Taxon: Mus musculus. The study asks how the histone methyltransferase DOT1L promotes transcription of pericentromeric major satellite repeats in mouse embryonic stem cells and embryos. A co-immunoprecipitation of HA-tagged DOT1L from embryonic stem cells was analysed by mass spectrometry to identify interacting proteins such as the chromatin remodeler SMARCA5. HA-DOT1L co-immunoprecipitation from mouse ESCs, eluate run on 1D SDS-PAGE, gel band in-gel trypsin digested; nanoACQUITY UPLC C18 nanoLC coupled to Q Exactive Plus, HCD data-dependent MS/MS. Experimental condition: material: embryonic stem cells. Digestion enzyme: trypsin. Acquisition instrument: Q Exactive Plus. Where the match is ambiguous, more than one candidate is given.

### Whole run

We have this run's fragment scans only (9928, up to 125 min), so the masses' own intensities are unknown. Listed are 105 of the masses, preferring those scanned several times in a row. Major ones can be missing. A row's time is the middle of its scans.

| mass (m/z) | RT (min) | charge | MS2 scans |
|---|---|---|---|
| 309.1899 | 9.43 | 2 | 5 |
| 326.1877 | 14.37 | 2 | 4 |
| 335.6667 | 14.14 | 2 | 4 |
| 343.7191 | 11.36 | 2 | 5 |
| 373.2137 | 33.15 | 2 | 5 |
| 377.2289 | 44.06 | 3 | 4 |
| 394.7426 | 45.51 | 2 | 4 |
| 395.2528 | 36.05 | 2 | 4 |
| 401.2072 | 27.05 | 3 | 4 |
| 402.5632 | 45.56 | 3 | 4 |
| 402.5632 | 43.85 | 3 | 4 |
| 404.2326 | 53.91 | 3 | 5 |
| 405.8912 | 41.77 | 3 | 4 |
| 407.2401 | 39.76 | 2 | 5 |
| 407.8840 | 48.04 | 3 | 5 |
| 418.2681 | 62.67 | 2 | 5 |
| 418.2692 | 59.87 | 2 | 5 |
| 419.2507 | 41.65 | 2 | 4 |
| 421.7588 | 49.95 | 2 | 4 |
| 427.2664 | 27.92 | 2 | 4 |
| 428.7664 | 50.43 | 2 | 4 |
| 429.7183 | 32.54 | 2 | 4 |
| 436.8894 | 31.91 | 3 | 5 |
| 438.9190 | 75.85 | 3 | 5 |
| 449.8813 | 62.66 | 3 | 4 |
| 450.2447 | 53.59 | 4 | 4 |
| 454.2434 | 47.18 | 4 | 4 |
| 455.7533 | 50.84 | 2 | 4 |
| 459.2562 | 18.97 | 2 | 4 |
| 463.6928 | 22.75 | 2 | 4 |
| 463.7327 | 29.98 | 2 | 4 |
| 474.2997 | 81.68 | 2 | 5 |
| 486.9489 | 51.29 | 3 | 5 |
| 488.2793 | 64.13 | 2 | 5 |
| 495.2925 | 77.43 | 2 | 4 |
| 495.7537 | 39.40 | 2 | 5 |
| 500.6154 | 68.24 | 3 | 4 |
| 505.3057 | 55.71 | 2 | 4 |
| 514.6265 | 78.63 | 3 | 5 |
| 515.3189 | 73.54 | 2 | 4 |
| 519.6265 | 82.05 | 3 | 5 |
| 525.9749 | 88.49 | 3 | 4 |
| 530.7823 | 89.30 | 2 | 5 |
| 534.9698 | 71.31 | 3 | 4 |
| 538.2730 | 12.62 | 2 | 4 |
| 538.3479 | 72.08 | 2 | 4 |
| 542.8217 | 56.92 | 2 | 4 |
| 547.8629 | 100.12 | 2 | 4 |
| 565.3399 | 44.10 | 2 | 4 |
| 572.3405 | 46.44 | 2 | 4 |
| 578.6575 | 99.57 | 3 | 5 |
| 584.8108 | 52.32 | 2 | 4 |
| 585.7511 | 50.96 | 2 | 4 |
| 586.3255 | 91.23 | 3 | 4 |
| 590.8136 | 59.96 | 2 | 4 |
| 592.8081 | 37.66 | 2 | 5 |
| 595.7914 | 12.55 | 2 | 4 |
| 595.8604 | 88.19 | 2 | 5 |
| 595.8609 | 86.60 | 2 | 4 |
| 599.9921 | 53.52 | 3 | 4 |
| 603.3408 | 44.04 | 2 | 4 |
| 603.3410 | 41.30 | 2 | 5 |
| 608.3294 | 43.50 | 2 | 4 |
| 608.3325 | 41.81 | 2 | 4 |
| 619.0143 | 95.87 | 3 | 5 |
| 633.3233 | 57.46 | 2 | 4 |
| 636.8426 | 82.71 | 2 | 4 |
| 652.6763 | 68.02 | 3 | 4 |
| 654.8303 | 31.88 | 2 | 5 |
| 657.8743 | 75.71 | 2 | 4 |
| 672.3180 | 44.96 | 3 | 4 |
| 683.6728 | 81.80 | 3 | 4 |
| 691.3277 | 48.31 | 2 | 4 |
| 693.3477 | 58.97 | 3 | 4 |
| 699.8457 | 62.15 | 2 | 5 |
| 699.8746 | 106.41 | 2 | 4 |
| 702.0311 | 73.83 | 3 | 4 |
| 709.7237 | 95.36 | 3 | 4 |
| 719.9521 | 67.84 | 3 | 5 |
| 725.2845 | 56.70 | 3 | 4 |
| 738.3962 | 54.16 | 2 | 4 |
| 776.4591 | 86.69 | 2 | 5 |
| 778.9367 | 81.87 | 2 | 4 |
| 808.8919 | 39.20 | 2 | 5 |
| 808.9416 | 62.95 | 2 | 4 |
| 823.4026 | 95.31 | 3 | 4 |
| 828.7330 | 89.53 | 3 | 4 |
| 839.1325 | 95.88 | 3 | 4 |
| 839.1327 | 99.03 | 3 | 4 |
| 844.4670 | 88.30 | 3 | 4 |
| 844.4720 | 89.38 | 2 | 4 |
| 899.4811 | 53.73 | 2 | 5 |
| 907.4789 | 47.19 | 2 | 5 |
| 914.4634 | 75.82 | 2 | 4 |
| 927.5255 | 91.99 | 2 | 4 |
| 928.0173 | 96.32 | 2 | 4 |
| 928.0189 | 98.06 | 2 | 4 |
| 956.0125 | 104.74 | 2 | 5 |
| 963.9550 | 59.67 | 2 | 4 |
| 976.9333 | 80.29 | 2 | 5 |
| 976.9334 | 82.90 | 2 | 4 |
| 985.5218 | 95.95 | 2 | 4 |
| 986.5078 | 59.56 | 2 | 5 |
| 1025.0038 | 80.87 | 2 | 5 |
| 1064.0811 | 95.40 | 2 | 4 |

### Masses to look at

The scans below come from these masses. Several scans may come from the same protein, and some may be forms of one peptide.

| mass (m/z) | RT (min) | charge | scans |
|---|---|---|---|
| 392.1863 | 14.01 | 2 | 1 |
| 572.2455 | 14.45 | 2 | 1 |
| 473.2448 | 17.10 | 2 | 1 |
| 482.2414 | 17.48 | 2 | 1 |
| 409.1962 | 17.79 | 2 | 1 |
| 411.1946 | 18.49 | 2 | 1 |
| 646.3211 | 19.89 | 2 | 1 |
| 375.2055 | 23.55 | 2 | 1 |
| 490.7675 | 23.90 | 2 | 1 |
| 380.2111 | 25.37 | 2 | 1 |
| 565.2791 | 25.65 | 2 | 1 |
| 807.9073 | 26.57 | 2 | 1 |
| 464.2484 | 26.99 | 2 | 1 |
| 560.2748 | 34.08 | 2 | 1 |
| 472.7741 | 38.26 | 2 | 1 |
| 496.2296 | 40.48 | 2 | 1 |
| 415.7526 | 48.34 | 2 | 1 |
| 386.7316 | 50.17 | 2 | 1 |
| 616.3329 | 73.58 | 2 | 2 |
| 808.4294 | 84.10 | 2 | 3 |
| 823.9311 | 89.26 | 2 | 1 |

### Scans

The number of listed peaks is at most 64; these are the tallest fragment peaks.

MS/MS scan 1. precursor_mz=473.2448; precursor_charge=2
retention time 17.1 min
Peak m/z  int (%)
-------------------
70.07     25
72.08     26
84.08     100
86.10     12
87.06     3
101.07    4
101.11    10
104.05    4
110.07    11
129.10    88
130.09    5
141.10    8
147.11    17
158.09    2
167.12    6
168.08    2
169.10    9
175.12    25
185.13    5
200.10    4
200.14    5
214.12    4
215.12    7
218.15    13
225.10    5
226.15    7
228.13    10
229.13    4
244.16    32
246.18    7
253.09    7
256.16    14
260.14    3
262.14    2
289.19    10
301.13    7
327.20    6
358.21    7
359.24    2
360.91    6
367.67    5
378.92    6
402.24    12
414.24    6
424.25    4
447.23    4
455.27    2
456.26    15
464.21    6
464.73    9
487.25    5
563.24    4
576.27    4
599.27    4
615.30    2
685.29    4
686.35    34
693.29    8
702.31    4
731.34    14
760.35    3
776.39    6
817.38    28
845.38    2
Peak annotations: 147.11 = y1; 244.16 = y2; 358.21 = y3; 487.25 = y4; 615.30 = y5; 686.35 = y6; 817.38 = y7; 260.14 = b2; 702.31 = b6; 129.10 = y1-H2O; 130.09 = y1-NH3; 226.15 = y2-H2O; 685.29 = b6-NH3; 101.11 = a1; 464.73 = precursor-NH3(2+); 70.07 = immonium P; 84.08 = immonium K-NH3; 87.06 = immonium N; 101.07 = immonium Q; 104.05 = immonium M
Proposed sequence: KMAQENPK
How sure: confident
Other contenders: none found

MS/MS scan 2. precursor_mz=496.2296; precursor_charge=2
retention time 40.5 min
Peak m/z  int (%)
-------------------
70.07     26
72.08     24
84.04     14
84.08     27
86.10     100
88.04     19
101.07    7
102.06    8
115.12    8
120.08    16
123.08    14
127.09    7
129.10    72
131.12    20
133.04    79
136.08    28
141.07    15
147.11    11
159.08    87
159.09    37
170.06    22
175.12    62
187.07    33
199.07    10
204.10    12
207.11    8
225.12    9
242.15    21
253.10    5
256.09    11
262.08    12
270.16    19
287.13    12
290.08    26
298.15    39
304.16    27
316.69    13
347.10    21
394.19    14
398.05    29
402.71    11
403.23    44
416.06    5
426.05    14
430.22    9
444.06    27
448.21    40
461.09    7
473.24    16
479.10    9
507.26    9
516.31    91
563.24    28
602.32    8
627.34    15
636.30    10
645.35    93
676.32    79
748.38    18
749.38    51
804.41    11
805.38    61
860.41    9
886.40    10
Peak annotations: 175.12 = y1; 304.16 = y2; 516.31 = y4; 645.35 = y5; 805.38 = y6; 187.07 = b2; 347.10 = b3; 287.13 = y2-NH3; 627.34 = y5-H2O; 394.19 = y6-H2O(2+); 88.04 = a1; 159.08 = a2; 262.08 = int. C[+57.0215]E-CO; 290.08 = int. C[+57.0215]E; 72.08 = immonium V; 84.04 = immonium E-H2O; 86.10 = immonium L/I; 102.06 = immonium E; 133.04 = immonium C(cam)
Proposed sequence: DAC[+57.0215]ELVER
How sure: confident
Other contenders: none found
Likely also present: WKIDGSER/2 at m/z 495.75, with 448.21 = y4; 563.24 = y5; 676.32 = y6; 804.41 = y7

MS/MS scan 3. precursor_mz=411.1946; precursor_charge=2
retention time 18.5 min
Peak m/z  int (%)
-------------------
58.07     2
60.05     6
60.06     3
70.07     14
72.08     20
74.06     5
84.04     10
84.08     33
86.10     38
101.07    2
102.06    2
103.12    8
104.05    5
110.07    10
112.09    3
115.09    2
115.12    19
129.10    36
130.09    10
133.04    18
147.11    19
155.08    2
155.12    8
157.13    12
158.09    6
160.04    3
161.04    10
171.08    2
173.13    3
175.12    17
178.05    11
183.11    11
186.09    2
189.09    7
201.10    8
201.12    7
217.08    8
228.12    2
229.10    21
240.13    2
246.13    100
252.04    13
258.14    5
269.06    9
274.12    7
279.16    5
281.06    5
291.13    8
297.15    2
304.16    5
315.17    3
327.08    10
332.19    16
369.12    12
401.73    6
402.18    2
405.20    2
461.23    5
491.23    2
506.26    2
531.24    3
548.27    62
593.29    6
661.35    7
Peak annotations: 147.11 = y1; 332.19 = y3; 461.23 = y4; 548.27 = y5; 661.35 = y6; 274.12 = b2; 129.10 = y1-H2O; 130.09 = y1-NH3; 258.14 = y2-NH3; 315.17 = y3-NH3; 531.24 = y5-NH3; 133.04 = a1; 246.13 = a2; 402.18 = precursor-H2O(2+); 158.09 = int. GQ-CO; 173.13 = int. IS-CO; 183.11 = int. IS-H2O; 186.09 = int. GQ; 189.09 = int. SE-CO; 201.12 = int. IS; 217.08 = int. SE; 60.05 = immonium S; 84.04 = immonium E-H2O; 84.08 = immonium K-NH3; 86.10 = immonium L/I; 101.07 = immonium Q; 102.06 = immonium E
Proposed sequence: C[+57.0215]ISEGQK
How sure: confident
Other contenders: none found

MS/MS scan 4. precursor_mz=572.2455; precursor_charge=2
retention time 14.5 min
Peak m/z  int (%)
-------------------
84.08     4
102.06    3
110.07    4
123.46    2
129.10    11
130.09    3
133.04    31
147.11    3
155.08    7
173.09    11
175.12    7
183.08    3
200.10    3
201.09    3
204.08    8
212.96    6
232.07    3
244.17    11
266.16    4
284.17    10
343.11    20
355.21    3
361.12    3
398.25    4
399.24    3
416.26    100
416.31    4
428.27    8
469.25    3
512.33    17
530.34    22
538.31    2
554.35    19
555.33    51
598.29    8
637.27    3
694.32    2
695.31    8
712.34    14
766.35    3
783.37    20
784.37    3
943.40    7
Peak annotations: 147.11 = y1; 284.17 = y2; 355.21 = y3; 469.25 = y4; 598.29 = y5; 712.34 = y6; 783.37 = y7; 943.40 = y8; 201.09 = b2; 361.12 = b3; 129.10 = y1-H2O; 130.09 = y1-NH3; 266.16 = y2-H2O; 694.32 = y6-H2O; 695.31 = y6-NH3; 766.35 = y7-NH3; 183.08 = b2-H2O; 343.11 = b3-H2O; 102.06 = a1; 173.09 = a2; 84.08 = immonium K-NH3; 110.07 = immonium H; 133.04 = immonium C(cam)
Proposed sequence: EAC[+57.0215]ANENAHK
How sure: confident
Other contenders: none found

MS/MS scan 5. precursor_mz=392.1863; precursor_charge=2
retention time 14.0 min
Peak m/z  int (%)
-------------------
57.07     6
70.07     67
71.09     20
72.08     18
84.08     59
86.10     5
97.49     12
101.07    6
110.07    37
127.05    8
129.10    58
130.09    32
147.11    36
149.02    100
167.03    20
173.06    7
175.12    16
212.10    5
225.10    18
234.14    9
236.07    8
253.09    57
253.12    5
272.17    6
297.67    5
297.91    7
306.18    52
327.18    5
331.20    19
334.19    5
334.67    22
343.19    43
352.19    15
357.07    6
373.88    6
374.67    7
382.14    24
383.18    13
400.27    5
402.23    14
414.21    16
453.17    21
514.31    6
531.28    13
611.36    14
Peak annotations: 147.11 = y1; 234.14 = y2; 331.20 = y3; 402.23 = y4; 531.28 = y5; 334.67 = y6(2+); 253.09 = b2; 382.14 = b3; 453.17 = b4; 129.10 = y1-H2O; 130.09 = y1-NH3; 225.10 = a2; 383.18 = precursor-H2O(2+); 70.07 = immonium P; 84.08 = immonium K-NH3; 110.07 = immonium H
Proposed sequence: DHEAPSK
How sure: confident
Other contenders: none found

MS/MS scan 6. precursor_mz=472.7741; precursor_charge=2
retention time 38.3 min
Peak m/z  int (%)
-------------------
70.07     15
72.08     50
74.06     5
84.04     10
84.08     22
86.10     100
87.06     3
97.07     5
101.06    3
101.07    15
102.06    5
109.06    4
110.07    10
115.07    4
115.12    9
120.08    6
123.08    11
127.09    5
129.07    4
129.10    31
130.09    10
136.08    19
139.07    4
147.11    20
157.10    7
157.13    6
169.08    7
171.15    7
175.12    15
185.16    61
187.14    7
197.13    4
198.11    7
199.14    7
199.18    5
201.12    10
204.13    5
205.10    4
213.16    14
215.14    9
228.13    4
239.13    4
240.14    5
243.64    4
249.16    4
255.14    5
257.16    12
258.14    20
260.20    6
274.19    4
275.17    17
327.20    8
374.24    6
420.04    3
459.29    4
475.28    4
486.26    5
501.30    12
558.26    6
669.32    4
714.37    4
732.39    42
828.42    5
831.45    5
Peak annotations: 147.11 = y1; 204.13 = y2; 501.30 = y5; 732.39 = y8; 831.45 = y9; 213.16 = b2; 129.10 = y1-H2O; 130.09 = y1-NH3; 714.37 = y8-H2O; 185.16 = a2; 157.10 = int. VG; 201.12 = int. SL; 258.14 = int. SLG; 70.07 = immonium P; 72.08 = immonium V; 84.08 = immonium K-NH3; 86.10 = immonium L/I
Proposed sequence: LVGSSPSLGK
How sure: confident
Other contenders: none found

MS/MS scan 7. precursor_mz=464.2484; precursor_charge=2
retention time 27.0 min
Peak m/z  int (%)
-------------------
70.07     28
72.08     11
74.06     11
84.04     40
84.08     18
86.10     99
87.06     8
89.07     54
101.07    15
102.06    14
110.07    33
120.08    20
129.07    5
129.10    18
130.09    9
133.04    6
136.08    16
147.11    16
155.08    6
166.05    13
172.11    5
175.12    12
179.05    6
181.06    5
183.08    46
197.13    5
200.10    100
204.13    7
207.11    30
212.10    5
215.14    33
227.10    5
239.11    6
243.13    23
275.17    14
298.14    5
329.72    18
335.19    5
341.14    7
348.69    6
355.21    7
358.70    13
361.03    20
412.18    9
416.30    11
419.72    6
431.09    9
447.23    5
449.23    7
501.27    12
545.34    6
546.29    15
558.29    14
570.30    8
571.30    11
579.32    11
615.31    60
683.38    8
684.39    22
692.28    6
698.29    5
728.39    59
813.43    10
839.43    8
Peak annotations: 147.11 = y1; 204.13 = y2; 275.17 = y3; 501.27 = y5; 558.29 = y6; 615.31 = y7; 728.39 = y8; 200.10 = b2; 129.10 = y1-H2O; 130.09 = y1-NH3; 839.43 = y9-NH3; 419.72 = y9-H2O(2+); 183.08 = b2-NH3; 172.11 = a2; 129.07 = int. AG; 155.08 = int. GP; 212.10 = int. GGP; 227.10 = int. PE; 298.14 = int. PEA; 341.14 = int. GGPE; 70.07 = immonium P; 84.04 = immonium E-H2O; 84.08 = immonium K-NH3; 86.10 = immonium L/I; 101.07 = immonium Q; 102.06 = immonium E
Proposed sequence: AQIGGPEAGK
How sure: confident
Other contenders: none found

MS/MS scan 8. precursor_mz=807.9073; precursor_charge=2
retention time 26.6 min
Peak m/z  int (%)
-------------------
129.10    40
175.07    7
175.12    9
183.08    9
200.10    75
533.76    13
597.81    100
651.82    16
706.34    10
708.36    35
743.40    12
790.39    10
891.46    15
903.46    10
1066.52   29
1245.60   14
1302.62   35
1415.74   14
Against scan 7, this peptide measures about 687.32 Da heavier. The peaks in common include that scan's b2. Shifted by that mass: scan 7's y2 to 891.46 (y9 here), y6 to 1245.60 (y13 here), y7 to 1302.62 (y14 here).
Peak annotations: 706.34 = y7; 891.46 = y9; 1245.60 = y13; 1302.62 = y14; 651.82 = y14(2+); 708.36 = y15(2+); 200.10 = b2; 129.10 = y1-H2O; 183.08 = b2-NH3
Proposed sequence: AQIGGPEAGKSEQSGAK
How sure: fairly confident
Other contenders: none found

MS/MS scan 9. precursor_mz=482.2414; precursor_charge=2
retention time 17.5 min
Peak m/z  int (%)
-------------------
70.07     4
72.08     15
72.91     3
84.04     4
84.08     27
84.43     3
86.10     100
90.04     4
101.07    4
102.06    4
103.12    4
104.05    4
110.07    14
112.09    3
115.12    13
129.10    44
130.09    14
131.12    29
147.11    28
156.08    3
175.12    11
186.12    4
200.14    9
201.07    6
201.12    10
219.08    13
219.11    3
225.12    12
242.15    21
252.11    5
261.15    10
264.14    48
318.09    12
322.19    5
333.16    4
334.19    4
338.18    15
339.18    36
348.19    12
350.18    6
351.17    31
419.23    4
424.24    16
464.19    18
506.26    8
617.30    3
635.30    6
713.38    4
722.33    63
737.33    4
Peak annotations: 147.11 = y1; 261.15 = y3; 348.19 = y4; 419.23 = y5; 506.26 = y6; 635.30 = y7; 722.33 = y8; 242.15 = b2; 129.10 = y1-H2O; 130.09 = y1-NH3; 186.12 = y2-H2O; 617.30 = y7-H2O; 225.12 = b2-NH3; 84.04 = immonium E-H2O; 84.08 = immonium K-NH3; 86.10 = immonium L/I; 101.07 = immonium Q; 102.06 = immonium E
Proposed sequence: LQSESASGGK
How sure: confident
Other contenders: none found

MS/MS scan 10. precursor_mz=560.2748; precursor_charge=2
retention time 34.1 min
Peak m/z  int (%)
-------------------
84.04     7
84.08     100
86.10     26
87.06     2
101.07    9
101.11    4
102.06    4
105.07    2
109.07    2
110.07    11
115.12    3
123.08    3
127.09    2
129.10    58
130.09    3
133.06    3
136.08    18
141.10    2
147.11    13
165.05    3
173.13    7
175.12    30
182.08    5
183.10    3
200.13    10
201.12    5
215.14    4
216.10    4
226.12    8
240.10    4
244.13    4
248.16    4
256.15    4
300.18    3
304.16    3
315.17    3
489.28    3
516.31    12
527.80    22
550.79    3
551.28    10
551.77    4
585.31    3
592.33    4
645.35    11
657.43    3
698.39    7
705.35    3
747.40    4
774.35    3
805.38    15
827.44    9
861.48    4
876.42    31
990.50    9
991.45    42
Relative to scan 2, the neutral mass is about 128.09 Da heavier. The peaks in common include that scan's y1, y2, y4, y5 and y6. Shifted by that mass: scan 2's b2 to 315.17 (b3 here).
Peak annotations: 175.12 = y1; 304.16 = y2; 516.31 = y4; 645.35 = y5; 805.38 = y6; 876.42 = y7; 991.45 = y8; 244.13 = b2; 315.17 = b3; 226.12 = b2-H2O; 101.11 = a1; 84.04 = immonium E-H2O; 84.08 = immonium K-NH3; 86.10 = immonium L/I; 102.06 = immonium E
Proposed sequence: KDAC[+57.0215]ELVER
How sure: confident
Other contenders: none found

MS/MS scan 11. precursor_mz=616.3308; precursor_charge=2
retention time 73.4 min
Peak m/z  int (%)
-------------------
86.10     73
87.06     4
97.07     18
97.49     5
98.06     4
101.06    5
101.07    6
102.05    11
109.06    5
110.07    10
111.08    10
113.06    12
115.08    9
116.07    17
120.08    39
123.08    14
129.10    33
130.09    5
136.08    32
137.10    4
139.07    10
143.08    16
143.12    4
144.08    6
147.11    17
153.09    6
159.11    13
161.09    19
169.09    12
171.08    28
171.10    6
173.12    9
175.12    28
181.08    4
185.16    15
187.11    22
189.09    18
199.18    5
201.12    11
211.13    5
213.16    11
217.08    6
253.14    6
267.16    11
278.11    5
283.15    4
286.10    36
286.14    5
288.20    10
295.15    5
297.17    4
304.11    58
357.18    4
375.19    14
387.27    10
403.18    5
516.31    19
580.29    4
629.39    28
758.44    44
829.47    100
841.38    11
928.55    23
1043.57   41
Peak annotations: 175.12 = y1; 288.20 = y2; 387.27 = y3; 516.31 = y4; 629.39 = y5; 758.44 = y6; 829.47 = y7; 928.55 = y8; 1043.57 = y9; 189.09 = b2; 304.11 = b3; 403.18 = b4; 171.08 = b2-H2O; 286.10 = b3-H2O; 161.09 = a2; 375.19 = a4; 185.16 = int. VL-CO; 213.16 = int. VL; 217.08 = int. TD; 86.10 = immonium L/I; 102.05 = immonium E
Proposed sequence: STDVAELEVLR
How sure: confident
Other contenders: none found

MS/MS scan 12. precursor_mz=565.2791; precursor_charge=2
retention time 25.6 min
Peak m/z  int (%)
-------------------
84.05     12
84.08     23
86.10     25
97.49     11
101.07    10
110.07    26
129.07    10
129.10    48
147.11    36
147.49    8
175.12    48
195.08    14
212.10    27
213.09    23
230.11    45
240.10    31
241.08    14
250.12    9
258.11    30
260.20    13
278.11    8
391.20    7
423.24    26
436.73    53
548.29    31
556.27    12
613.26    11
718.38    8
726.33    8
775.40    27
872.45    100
Peak annotations: 147.11 = y1; 260.20 = y2; 718.38 = y6; 775.40 = y7; 872.45 = y8; 436.73 = y8(2+); 258.11 = b2; 613.26 = b6; 129.10 = y1-H2O; 240.10 = b2-H2O; 241.08 = b2-NH3; 101.07 = a1; 230.11 = a2; 556.27 = precursor-H2O(2+); 84.05 = immonium E-H2O; 84.08 = immonium K-NH3; 86.10 = immonium L/I
Proposed sequence: QEPGSNQEIK
How sure: confident
Other contenders: none found

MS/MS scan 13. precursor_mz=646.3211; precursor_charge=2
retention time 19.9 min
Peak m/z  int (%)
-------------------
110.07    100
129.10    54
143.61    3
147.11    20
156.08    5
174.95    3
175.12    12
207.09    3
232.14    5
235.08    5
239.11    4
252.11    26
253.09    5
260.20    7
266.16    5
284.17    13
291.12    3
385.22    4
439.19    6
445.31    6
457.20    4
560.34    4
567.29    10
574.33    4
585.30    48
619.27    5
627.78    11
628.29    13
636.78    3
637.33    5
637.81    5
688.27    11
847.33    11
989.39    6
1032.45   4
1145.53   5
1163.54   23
Peak annotations: 147.11 = y1; 260.20 = y2; 445.31 = y4; 560.34 = y5; 1163.54 = y10; 847.33 = b7; 1032.45 = b9; 1145.53 = b10; 129.10 = y1-H2O; 457.20 = b4-NH3; 637.81 = precursor-NH3(2+)
Proposed sequence: KSEEEEDGKLK
How sure: confident
Other contenders: none found

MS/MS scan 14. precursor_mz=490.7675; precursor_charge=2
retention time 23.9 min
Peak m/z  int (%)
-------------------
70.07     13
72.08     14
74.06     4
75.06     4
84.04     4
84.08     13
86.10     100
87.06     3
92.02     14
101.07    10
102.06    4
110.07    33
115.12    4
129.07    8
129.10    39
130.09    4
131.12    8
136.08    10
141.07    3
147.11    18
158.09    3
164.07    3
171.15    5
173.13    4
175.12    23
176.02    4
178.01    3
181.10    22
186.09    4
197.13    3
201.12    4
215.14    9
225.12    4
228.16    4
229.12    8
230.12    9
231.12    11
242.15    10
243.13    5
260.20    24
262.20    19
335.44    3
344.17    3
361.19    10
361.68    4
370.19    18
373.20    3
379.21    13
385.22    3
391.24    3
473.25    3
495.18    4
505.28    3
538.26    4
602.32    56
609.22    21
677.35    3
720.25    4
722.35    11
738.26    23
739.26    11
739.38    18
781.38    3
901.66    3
Peak annotations: 175.12 = y1; 505.28 = y5; 602.32 = y6; 739.38 = y7; 370.19 = y7(2+); 242.15 = b2; 379.21 = b3; 158.09 = y1-NH3; 722.35 = y7-NH3; 361.19 = y7-H2O(2+); 361.68 = y7-NH3(2+); 225.12 = b2-NH3; 230.12 = b4-NH3(2+); 70.07 = immonium P; 72.08 = immonium V; 84.04 = immonium Q-NH3; 86.10 = immonium L/I; 101.07 = immonium Q; 110.07 = immonium H
Proposed sequence: LQHPSSGVR
How sure: fairly confident
Other contenders: none found

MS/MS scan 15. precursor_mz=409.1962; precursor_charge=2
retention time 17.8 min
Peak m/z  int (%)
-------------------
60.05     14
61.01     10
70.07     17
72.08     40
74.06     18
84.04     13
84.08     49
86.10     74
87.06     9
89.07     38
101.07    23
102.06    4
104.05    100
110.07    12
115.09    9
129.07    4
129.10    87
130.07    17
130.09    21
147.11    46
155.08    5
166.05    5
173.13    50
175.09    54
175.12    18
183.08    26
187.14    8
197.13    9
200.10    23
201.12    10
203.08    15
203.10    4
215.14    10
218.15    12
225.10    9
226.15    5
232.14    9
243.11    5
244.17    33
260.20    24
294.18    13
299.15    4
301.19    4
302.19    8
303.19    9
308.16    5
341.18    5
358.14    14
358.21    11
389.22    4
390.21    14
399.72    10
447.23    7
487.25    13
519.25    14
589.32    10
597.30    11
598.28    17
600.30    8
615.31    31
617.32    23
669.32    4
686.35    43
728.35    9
Against scan 1, this peptide measures about 128.10 Da lighter. Recurring here: scan 1's y1, y2, y3, y4, y5 and y6.
Peak annotations: 147.11 = y1; 244.17 = y2; 358.21 = y3; 487.25 = y4; 615.31 = y5; 308.16 = y5(2+); 686.35 = y6; 203.08 = b2; 129.10 = y1-H2O; 130.09 = y1-NH3; 226.15 = y2-H2O; 341.18 = y3-NH3; 597.30 = y5-H2O; 598.28 = y5-NH3; 299.15 = y5-H2O(2+); 669.32 = y6-NH3; 175.09 = a2; 70.07 = immonium P; 84.04 = immonium E-H2O; 84.08 = immonium K-NH3; 87.06 = immonium N; 101.07 = immonium Q; 102.06 = immonium E; 104.05 = immonium M
Proposed sequence: MAQENPK
How sure: confident
Other contenders: none found

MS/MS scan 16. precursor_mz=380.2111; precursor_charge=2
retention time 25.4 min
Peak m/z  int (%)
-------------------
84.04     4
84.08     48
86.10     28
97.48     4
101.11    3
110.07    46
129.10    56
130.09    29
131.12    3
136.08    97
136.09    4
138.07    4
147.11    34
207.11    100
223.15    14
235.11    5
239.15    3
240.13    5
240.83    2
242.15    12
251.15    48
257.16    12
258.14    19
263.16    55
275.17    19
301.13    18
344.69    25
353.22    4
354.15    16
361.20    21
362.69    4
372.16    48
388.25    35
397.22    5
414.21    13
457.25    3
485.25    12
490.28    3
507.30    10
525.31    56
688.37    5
Peak annotations: 147.11 = y1; 388.25 = y4; 525.31 = y5; 263.16 = y5(2+); 688.37 = y6; 344.69 = y6(2+); 235.11 = b2; 372.16 = b3; 129.10 = y1-H2O; 130.09 = y1-NH3; 354.15 = b3-H2O; 207.11 = a2; 242.15 = int. AGL; 301.13 = int. YH; 84.08 = immonium K-NH3; 86.10 = immonium L/I; 101.11 = immonium K; 110.07 = immonium H; 136.08 = immonium Y
Proposed sequence: AYHAGLK
How sure: fairly confident
Other contenders: none found

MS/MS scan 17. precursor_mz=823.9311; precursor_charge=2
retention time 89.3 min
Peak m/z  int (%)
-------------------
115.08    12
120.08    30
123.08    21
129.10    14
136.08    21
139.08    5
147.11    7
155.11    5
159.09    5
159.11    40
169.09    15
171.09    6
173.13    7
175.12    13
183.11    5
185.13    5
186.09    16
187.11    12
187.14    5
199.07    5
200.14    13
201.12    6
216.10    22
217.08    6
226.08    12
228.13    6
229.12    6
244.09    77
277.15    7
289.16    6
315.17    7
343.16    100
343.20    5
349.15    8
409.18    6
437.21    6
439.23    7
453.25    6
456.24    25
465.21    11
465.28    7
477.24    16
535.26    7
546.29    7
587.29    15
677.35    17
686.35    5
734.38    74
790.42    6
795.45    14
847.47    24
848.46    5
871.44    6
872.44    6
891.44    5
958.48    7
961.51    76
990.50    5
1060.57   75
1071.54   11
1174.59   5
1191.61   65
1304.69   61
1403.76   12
Peak annotations: 175.12 = y1; 289.16 = y3; 477.24 = y5; 677.35 = y7; 734.38 = y8; 847.47 = y9; 961.51 = y10; 1060.57 = y11; 1191.61 = y12; 1304.69 = y13; 1403.76 = y14; 244.09 = b2; 343.16 = b3; 456.24 = b4; 587.29 = b5; 686.35 = b6; 1174.59 = y12-NH3; 226.08 = b2-H2O; 216.10 = a2; 315.17 = a3; 173.13 = int. SL-CO; 183.11 = int. SL-H2O; 200.14 = int. NI-CO; 201.12 = int. SL; 228.13 = int. NI; 229.12 = int. EV
Proposed sequence: NEVLMVNIGSLSTGGR
How sure: confident
Other contenders: none found

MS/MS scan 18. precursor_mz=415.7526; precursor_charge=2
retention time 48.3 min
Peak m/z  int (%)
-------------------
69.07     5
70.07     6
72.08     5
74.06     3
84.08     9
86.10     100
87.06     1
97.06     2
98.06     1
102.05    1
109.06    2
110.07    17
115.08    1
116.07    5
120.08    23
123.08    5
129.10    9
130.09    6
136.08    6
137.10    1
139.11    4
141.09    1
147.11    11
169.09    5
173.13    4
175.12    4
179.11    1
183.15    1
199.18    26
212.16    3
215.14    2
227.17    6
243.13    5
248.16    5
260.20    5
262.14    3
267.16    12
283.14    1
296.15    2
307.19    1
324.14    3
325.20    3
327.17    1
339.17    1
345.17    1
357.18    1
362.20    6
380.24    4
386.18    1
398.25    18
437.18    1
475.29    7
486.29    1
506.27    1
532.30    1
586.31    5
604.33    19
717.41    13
Peak annotations: 147.11 = y1; 260.20 = y2; 475.29 = y5; 604.33 = y6; 717.41 = y7; 227.17 = b2; 129.10 = y1-H2O; 130.09 = y1-NH3; 586.31 = y6-H2O; 199.18 = a2; 215.14 = int. LE-CO; 243.13 = int. LE; 84.08 = immonium K-NH3; 86.10 = immonium L/I; 102.05 = immonium E
Proposed sequence: LLEAGSLK
How sure: fairly confident
Other contenders: LISELQK - doubtful

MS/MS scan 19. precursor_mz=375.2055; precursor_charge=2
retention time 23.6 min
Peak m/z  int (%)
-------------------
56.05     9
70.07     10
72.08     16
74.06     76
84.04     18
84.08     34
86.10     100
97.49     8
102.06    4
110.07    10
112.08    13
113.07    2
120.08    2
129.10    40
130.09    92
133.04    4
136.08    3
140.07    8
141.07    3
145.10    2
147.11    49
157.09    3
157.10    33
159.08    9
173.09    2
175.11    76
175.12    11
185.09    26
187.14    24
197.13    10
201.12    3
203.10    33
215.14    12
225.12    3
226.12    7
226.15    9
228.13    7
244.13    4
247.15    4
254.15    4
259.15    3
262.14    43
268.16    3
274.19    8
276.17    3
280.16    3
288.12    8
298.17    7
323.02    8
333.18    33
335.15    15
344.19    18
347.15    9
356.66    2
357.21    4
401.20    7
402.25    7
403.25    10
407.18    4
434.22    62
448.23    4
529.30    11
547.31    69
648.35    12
Peak annotations: 147.11 = y1; 262.14 = y2; 333.18 = y3; 434.22 = y4; 547.31 = y5; 648.35 = y6; 203.10 = b2; 129.10 = y1-H2O; 130.09 = y1-NH3; 244.13 = y2-H2O; 529.30 = y5-H2O; 185.09 = b2-H2O; 298.17 = b3-H2O; 74.06 = a1; 175.11 = a2; 145.10 = int. TA-CO; 173.09 = int. TA; 187.14 = int. TL-CO; 197.13 = int. TL-H2O; 215.14 = int. TL; 288.12 = int. TAD; 401.20 = int. LTAD; 84.08 = immonium K-NH3; 86.10 = immonium L/I
Proposed sequence: TTLTADK
How sure: confident
Other contenders: none found

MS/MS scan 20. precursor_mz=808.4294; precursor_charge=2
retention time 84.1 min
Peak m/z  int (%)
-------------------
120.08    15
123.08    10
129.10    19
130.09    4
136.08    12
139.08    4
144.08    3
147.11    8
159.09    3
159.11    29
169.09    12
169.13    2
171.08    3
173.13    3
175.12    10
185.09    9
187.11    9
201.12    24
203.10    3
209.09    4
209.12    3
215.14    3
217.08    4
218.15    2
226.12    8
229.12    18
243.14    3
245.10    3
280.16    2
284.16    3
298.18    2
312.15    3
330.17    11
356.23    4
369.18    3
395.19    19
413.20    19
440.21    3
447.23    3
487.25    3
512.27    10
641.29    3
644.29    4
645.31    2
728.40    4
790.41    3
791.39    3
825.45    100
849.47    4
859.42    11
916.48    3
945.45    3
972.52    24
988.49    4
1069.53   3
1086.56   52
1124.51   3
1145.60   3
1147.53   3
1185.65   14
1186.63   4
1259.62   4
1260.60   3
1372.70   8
Peak annotations: 175.12 = y1; 447.23 = y5; 728.40 = y8; 825.45 = y9; 972.52 = y10; 1086.56 = y11; 229.12 = b2; 330.17 = b3; 791.39 = b7; 312.15 = b3-H2O; 413.20 = b4-H2O; 512.27 = b5-H2O; 201.12 = a2; 185.09 = int. TT-H2O; 203.10 = int. TT; 215.14 = int. IT; 120.08 = immonium F
Proposed sequence: DITTVNFPPALASGGR
How sure: confident
Other contenders: none found

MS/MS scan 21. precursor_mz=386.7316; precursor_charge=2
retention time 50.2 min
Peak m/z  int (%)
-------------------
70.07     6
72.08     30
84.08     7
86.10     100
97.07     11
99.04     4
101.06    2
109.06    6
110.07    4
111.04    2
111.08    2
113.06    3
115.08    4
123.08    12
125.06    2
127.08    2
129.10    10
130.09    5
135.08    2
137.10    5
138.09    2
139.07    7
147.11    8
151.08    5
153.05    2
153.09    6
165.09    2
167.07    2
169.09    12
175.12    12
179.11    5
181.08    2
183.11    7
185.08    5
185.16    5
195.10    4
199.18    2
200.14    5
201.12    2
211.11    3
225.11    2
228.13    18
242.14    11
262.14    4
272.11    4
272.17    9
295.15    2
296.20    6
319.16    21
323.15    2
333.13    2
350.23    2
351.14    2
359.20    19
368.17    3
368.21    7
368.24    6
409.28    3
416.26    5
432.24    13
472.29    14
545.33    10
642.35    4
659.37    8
Peak annotations: 147.11 = y1; 262.14 = y2; 319.16 = y3; 432.24 = y4; 545.33 = y5; 659.37 = y6; 228.13 = b2; 129.10 = y1-H2O; 130.09 = y1-NH3; 642.35 = y6-NH3; 211.11 = b2-NH3; 200.14 = a2; 84.08 = immonium K-NH3; 86.10 = immonium L/I
Proposed sequence: LNLIGDK
How sure: confident
Other contenders: none found

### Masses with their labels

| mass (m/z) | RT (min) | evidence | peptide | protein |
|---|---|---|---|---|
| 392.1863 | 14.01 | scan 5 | DHEAPSK | Lyar |
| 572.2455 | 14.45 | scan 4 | EAC[+57.0215]ANENAHK | Fxr1 |
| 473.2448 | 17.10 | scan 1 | KMAQENPK | Sox2 (or a close relative) |
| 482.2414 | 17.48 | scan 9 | LQSESASGGK | Mtrex |
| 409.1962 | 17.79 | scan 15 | MAQENPK | Sox2 (or a close relative) |
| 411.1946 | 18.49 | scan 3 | C[+57.0215]ISEGQK | Lyar |
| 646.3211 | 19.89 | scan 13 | KSEEEEDGKLK | Top1 |
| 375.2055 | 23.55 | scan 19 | TTLTADK | a variant or close relative of Igh |
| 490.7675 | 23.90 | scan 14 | LQHPSSGVR | Otud4 |
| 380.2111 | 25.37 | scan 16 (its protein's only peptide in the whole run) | AYHAGLK | Recql5 (rests on one peptide) |
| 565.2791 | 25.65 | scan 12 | QEPGSNQEIK | Gpx4 |
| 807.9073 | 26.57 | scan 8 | AQIGGPEAGKSEQSGAK | Hspb1 |
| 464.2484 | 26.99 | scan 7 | AQIGGPEAGK | Hspb1 |
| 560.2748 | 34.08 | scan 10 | KDAC[+57.0215]ELVER | Tma16 |
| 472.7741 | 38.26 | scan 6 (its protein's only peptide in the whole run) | LVGSSPSLGK | Cenpf (rests on one peptide) |
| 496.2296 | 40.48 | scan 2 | DAC[+57.0215]ELVER | Tma16 |
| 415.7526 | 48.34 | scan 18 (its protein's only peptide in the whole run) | LLEAGSLK | Znf827 (rests on one peptide) |
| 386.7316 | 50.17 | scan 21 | LNLIGDK | Tma16 |
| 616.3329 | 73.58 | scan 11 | STDVAELEVLR | Timeless |
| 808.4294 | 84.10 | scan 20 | DITTVNFPPALASGGR | Igh |
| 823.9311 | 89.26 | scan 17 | NEVLMVNIGSLSTGGR | Eif2s3x (or a close relative) |

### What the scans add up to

- Scans 1 and 15: 2 peptides of Transcription factor SOX-2 (Sox2, P48432). These scans cover residues 60-67 of its 319 residues. Each could also come from a close relative.
- Scans 2, 10 and 21: 3 peptides of Translation machinery-associated protein 16 (Tma16, Q9CR02). These scans cover residues 48-54 and 72-80 of its 221 residues.
- Scans 3 and 5: 2 peptides of Cell growth-regulating nucleolar protein (Lyar, Q08288). These scans cover residues 51-57 and 309-315 of its 388 residues.
- Scans 7 and 8: 2 peptides of Heat shock protein beta-1 (Hspb1, P14602). These scans cover residues 193-209 of its 209 residues.
- Scans 19 and 20: 2 peptides of Igh protein (Igh, Q2KHS9) or of its close relatives.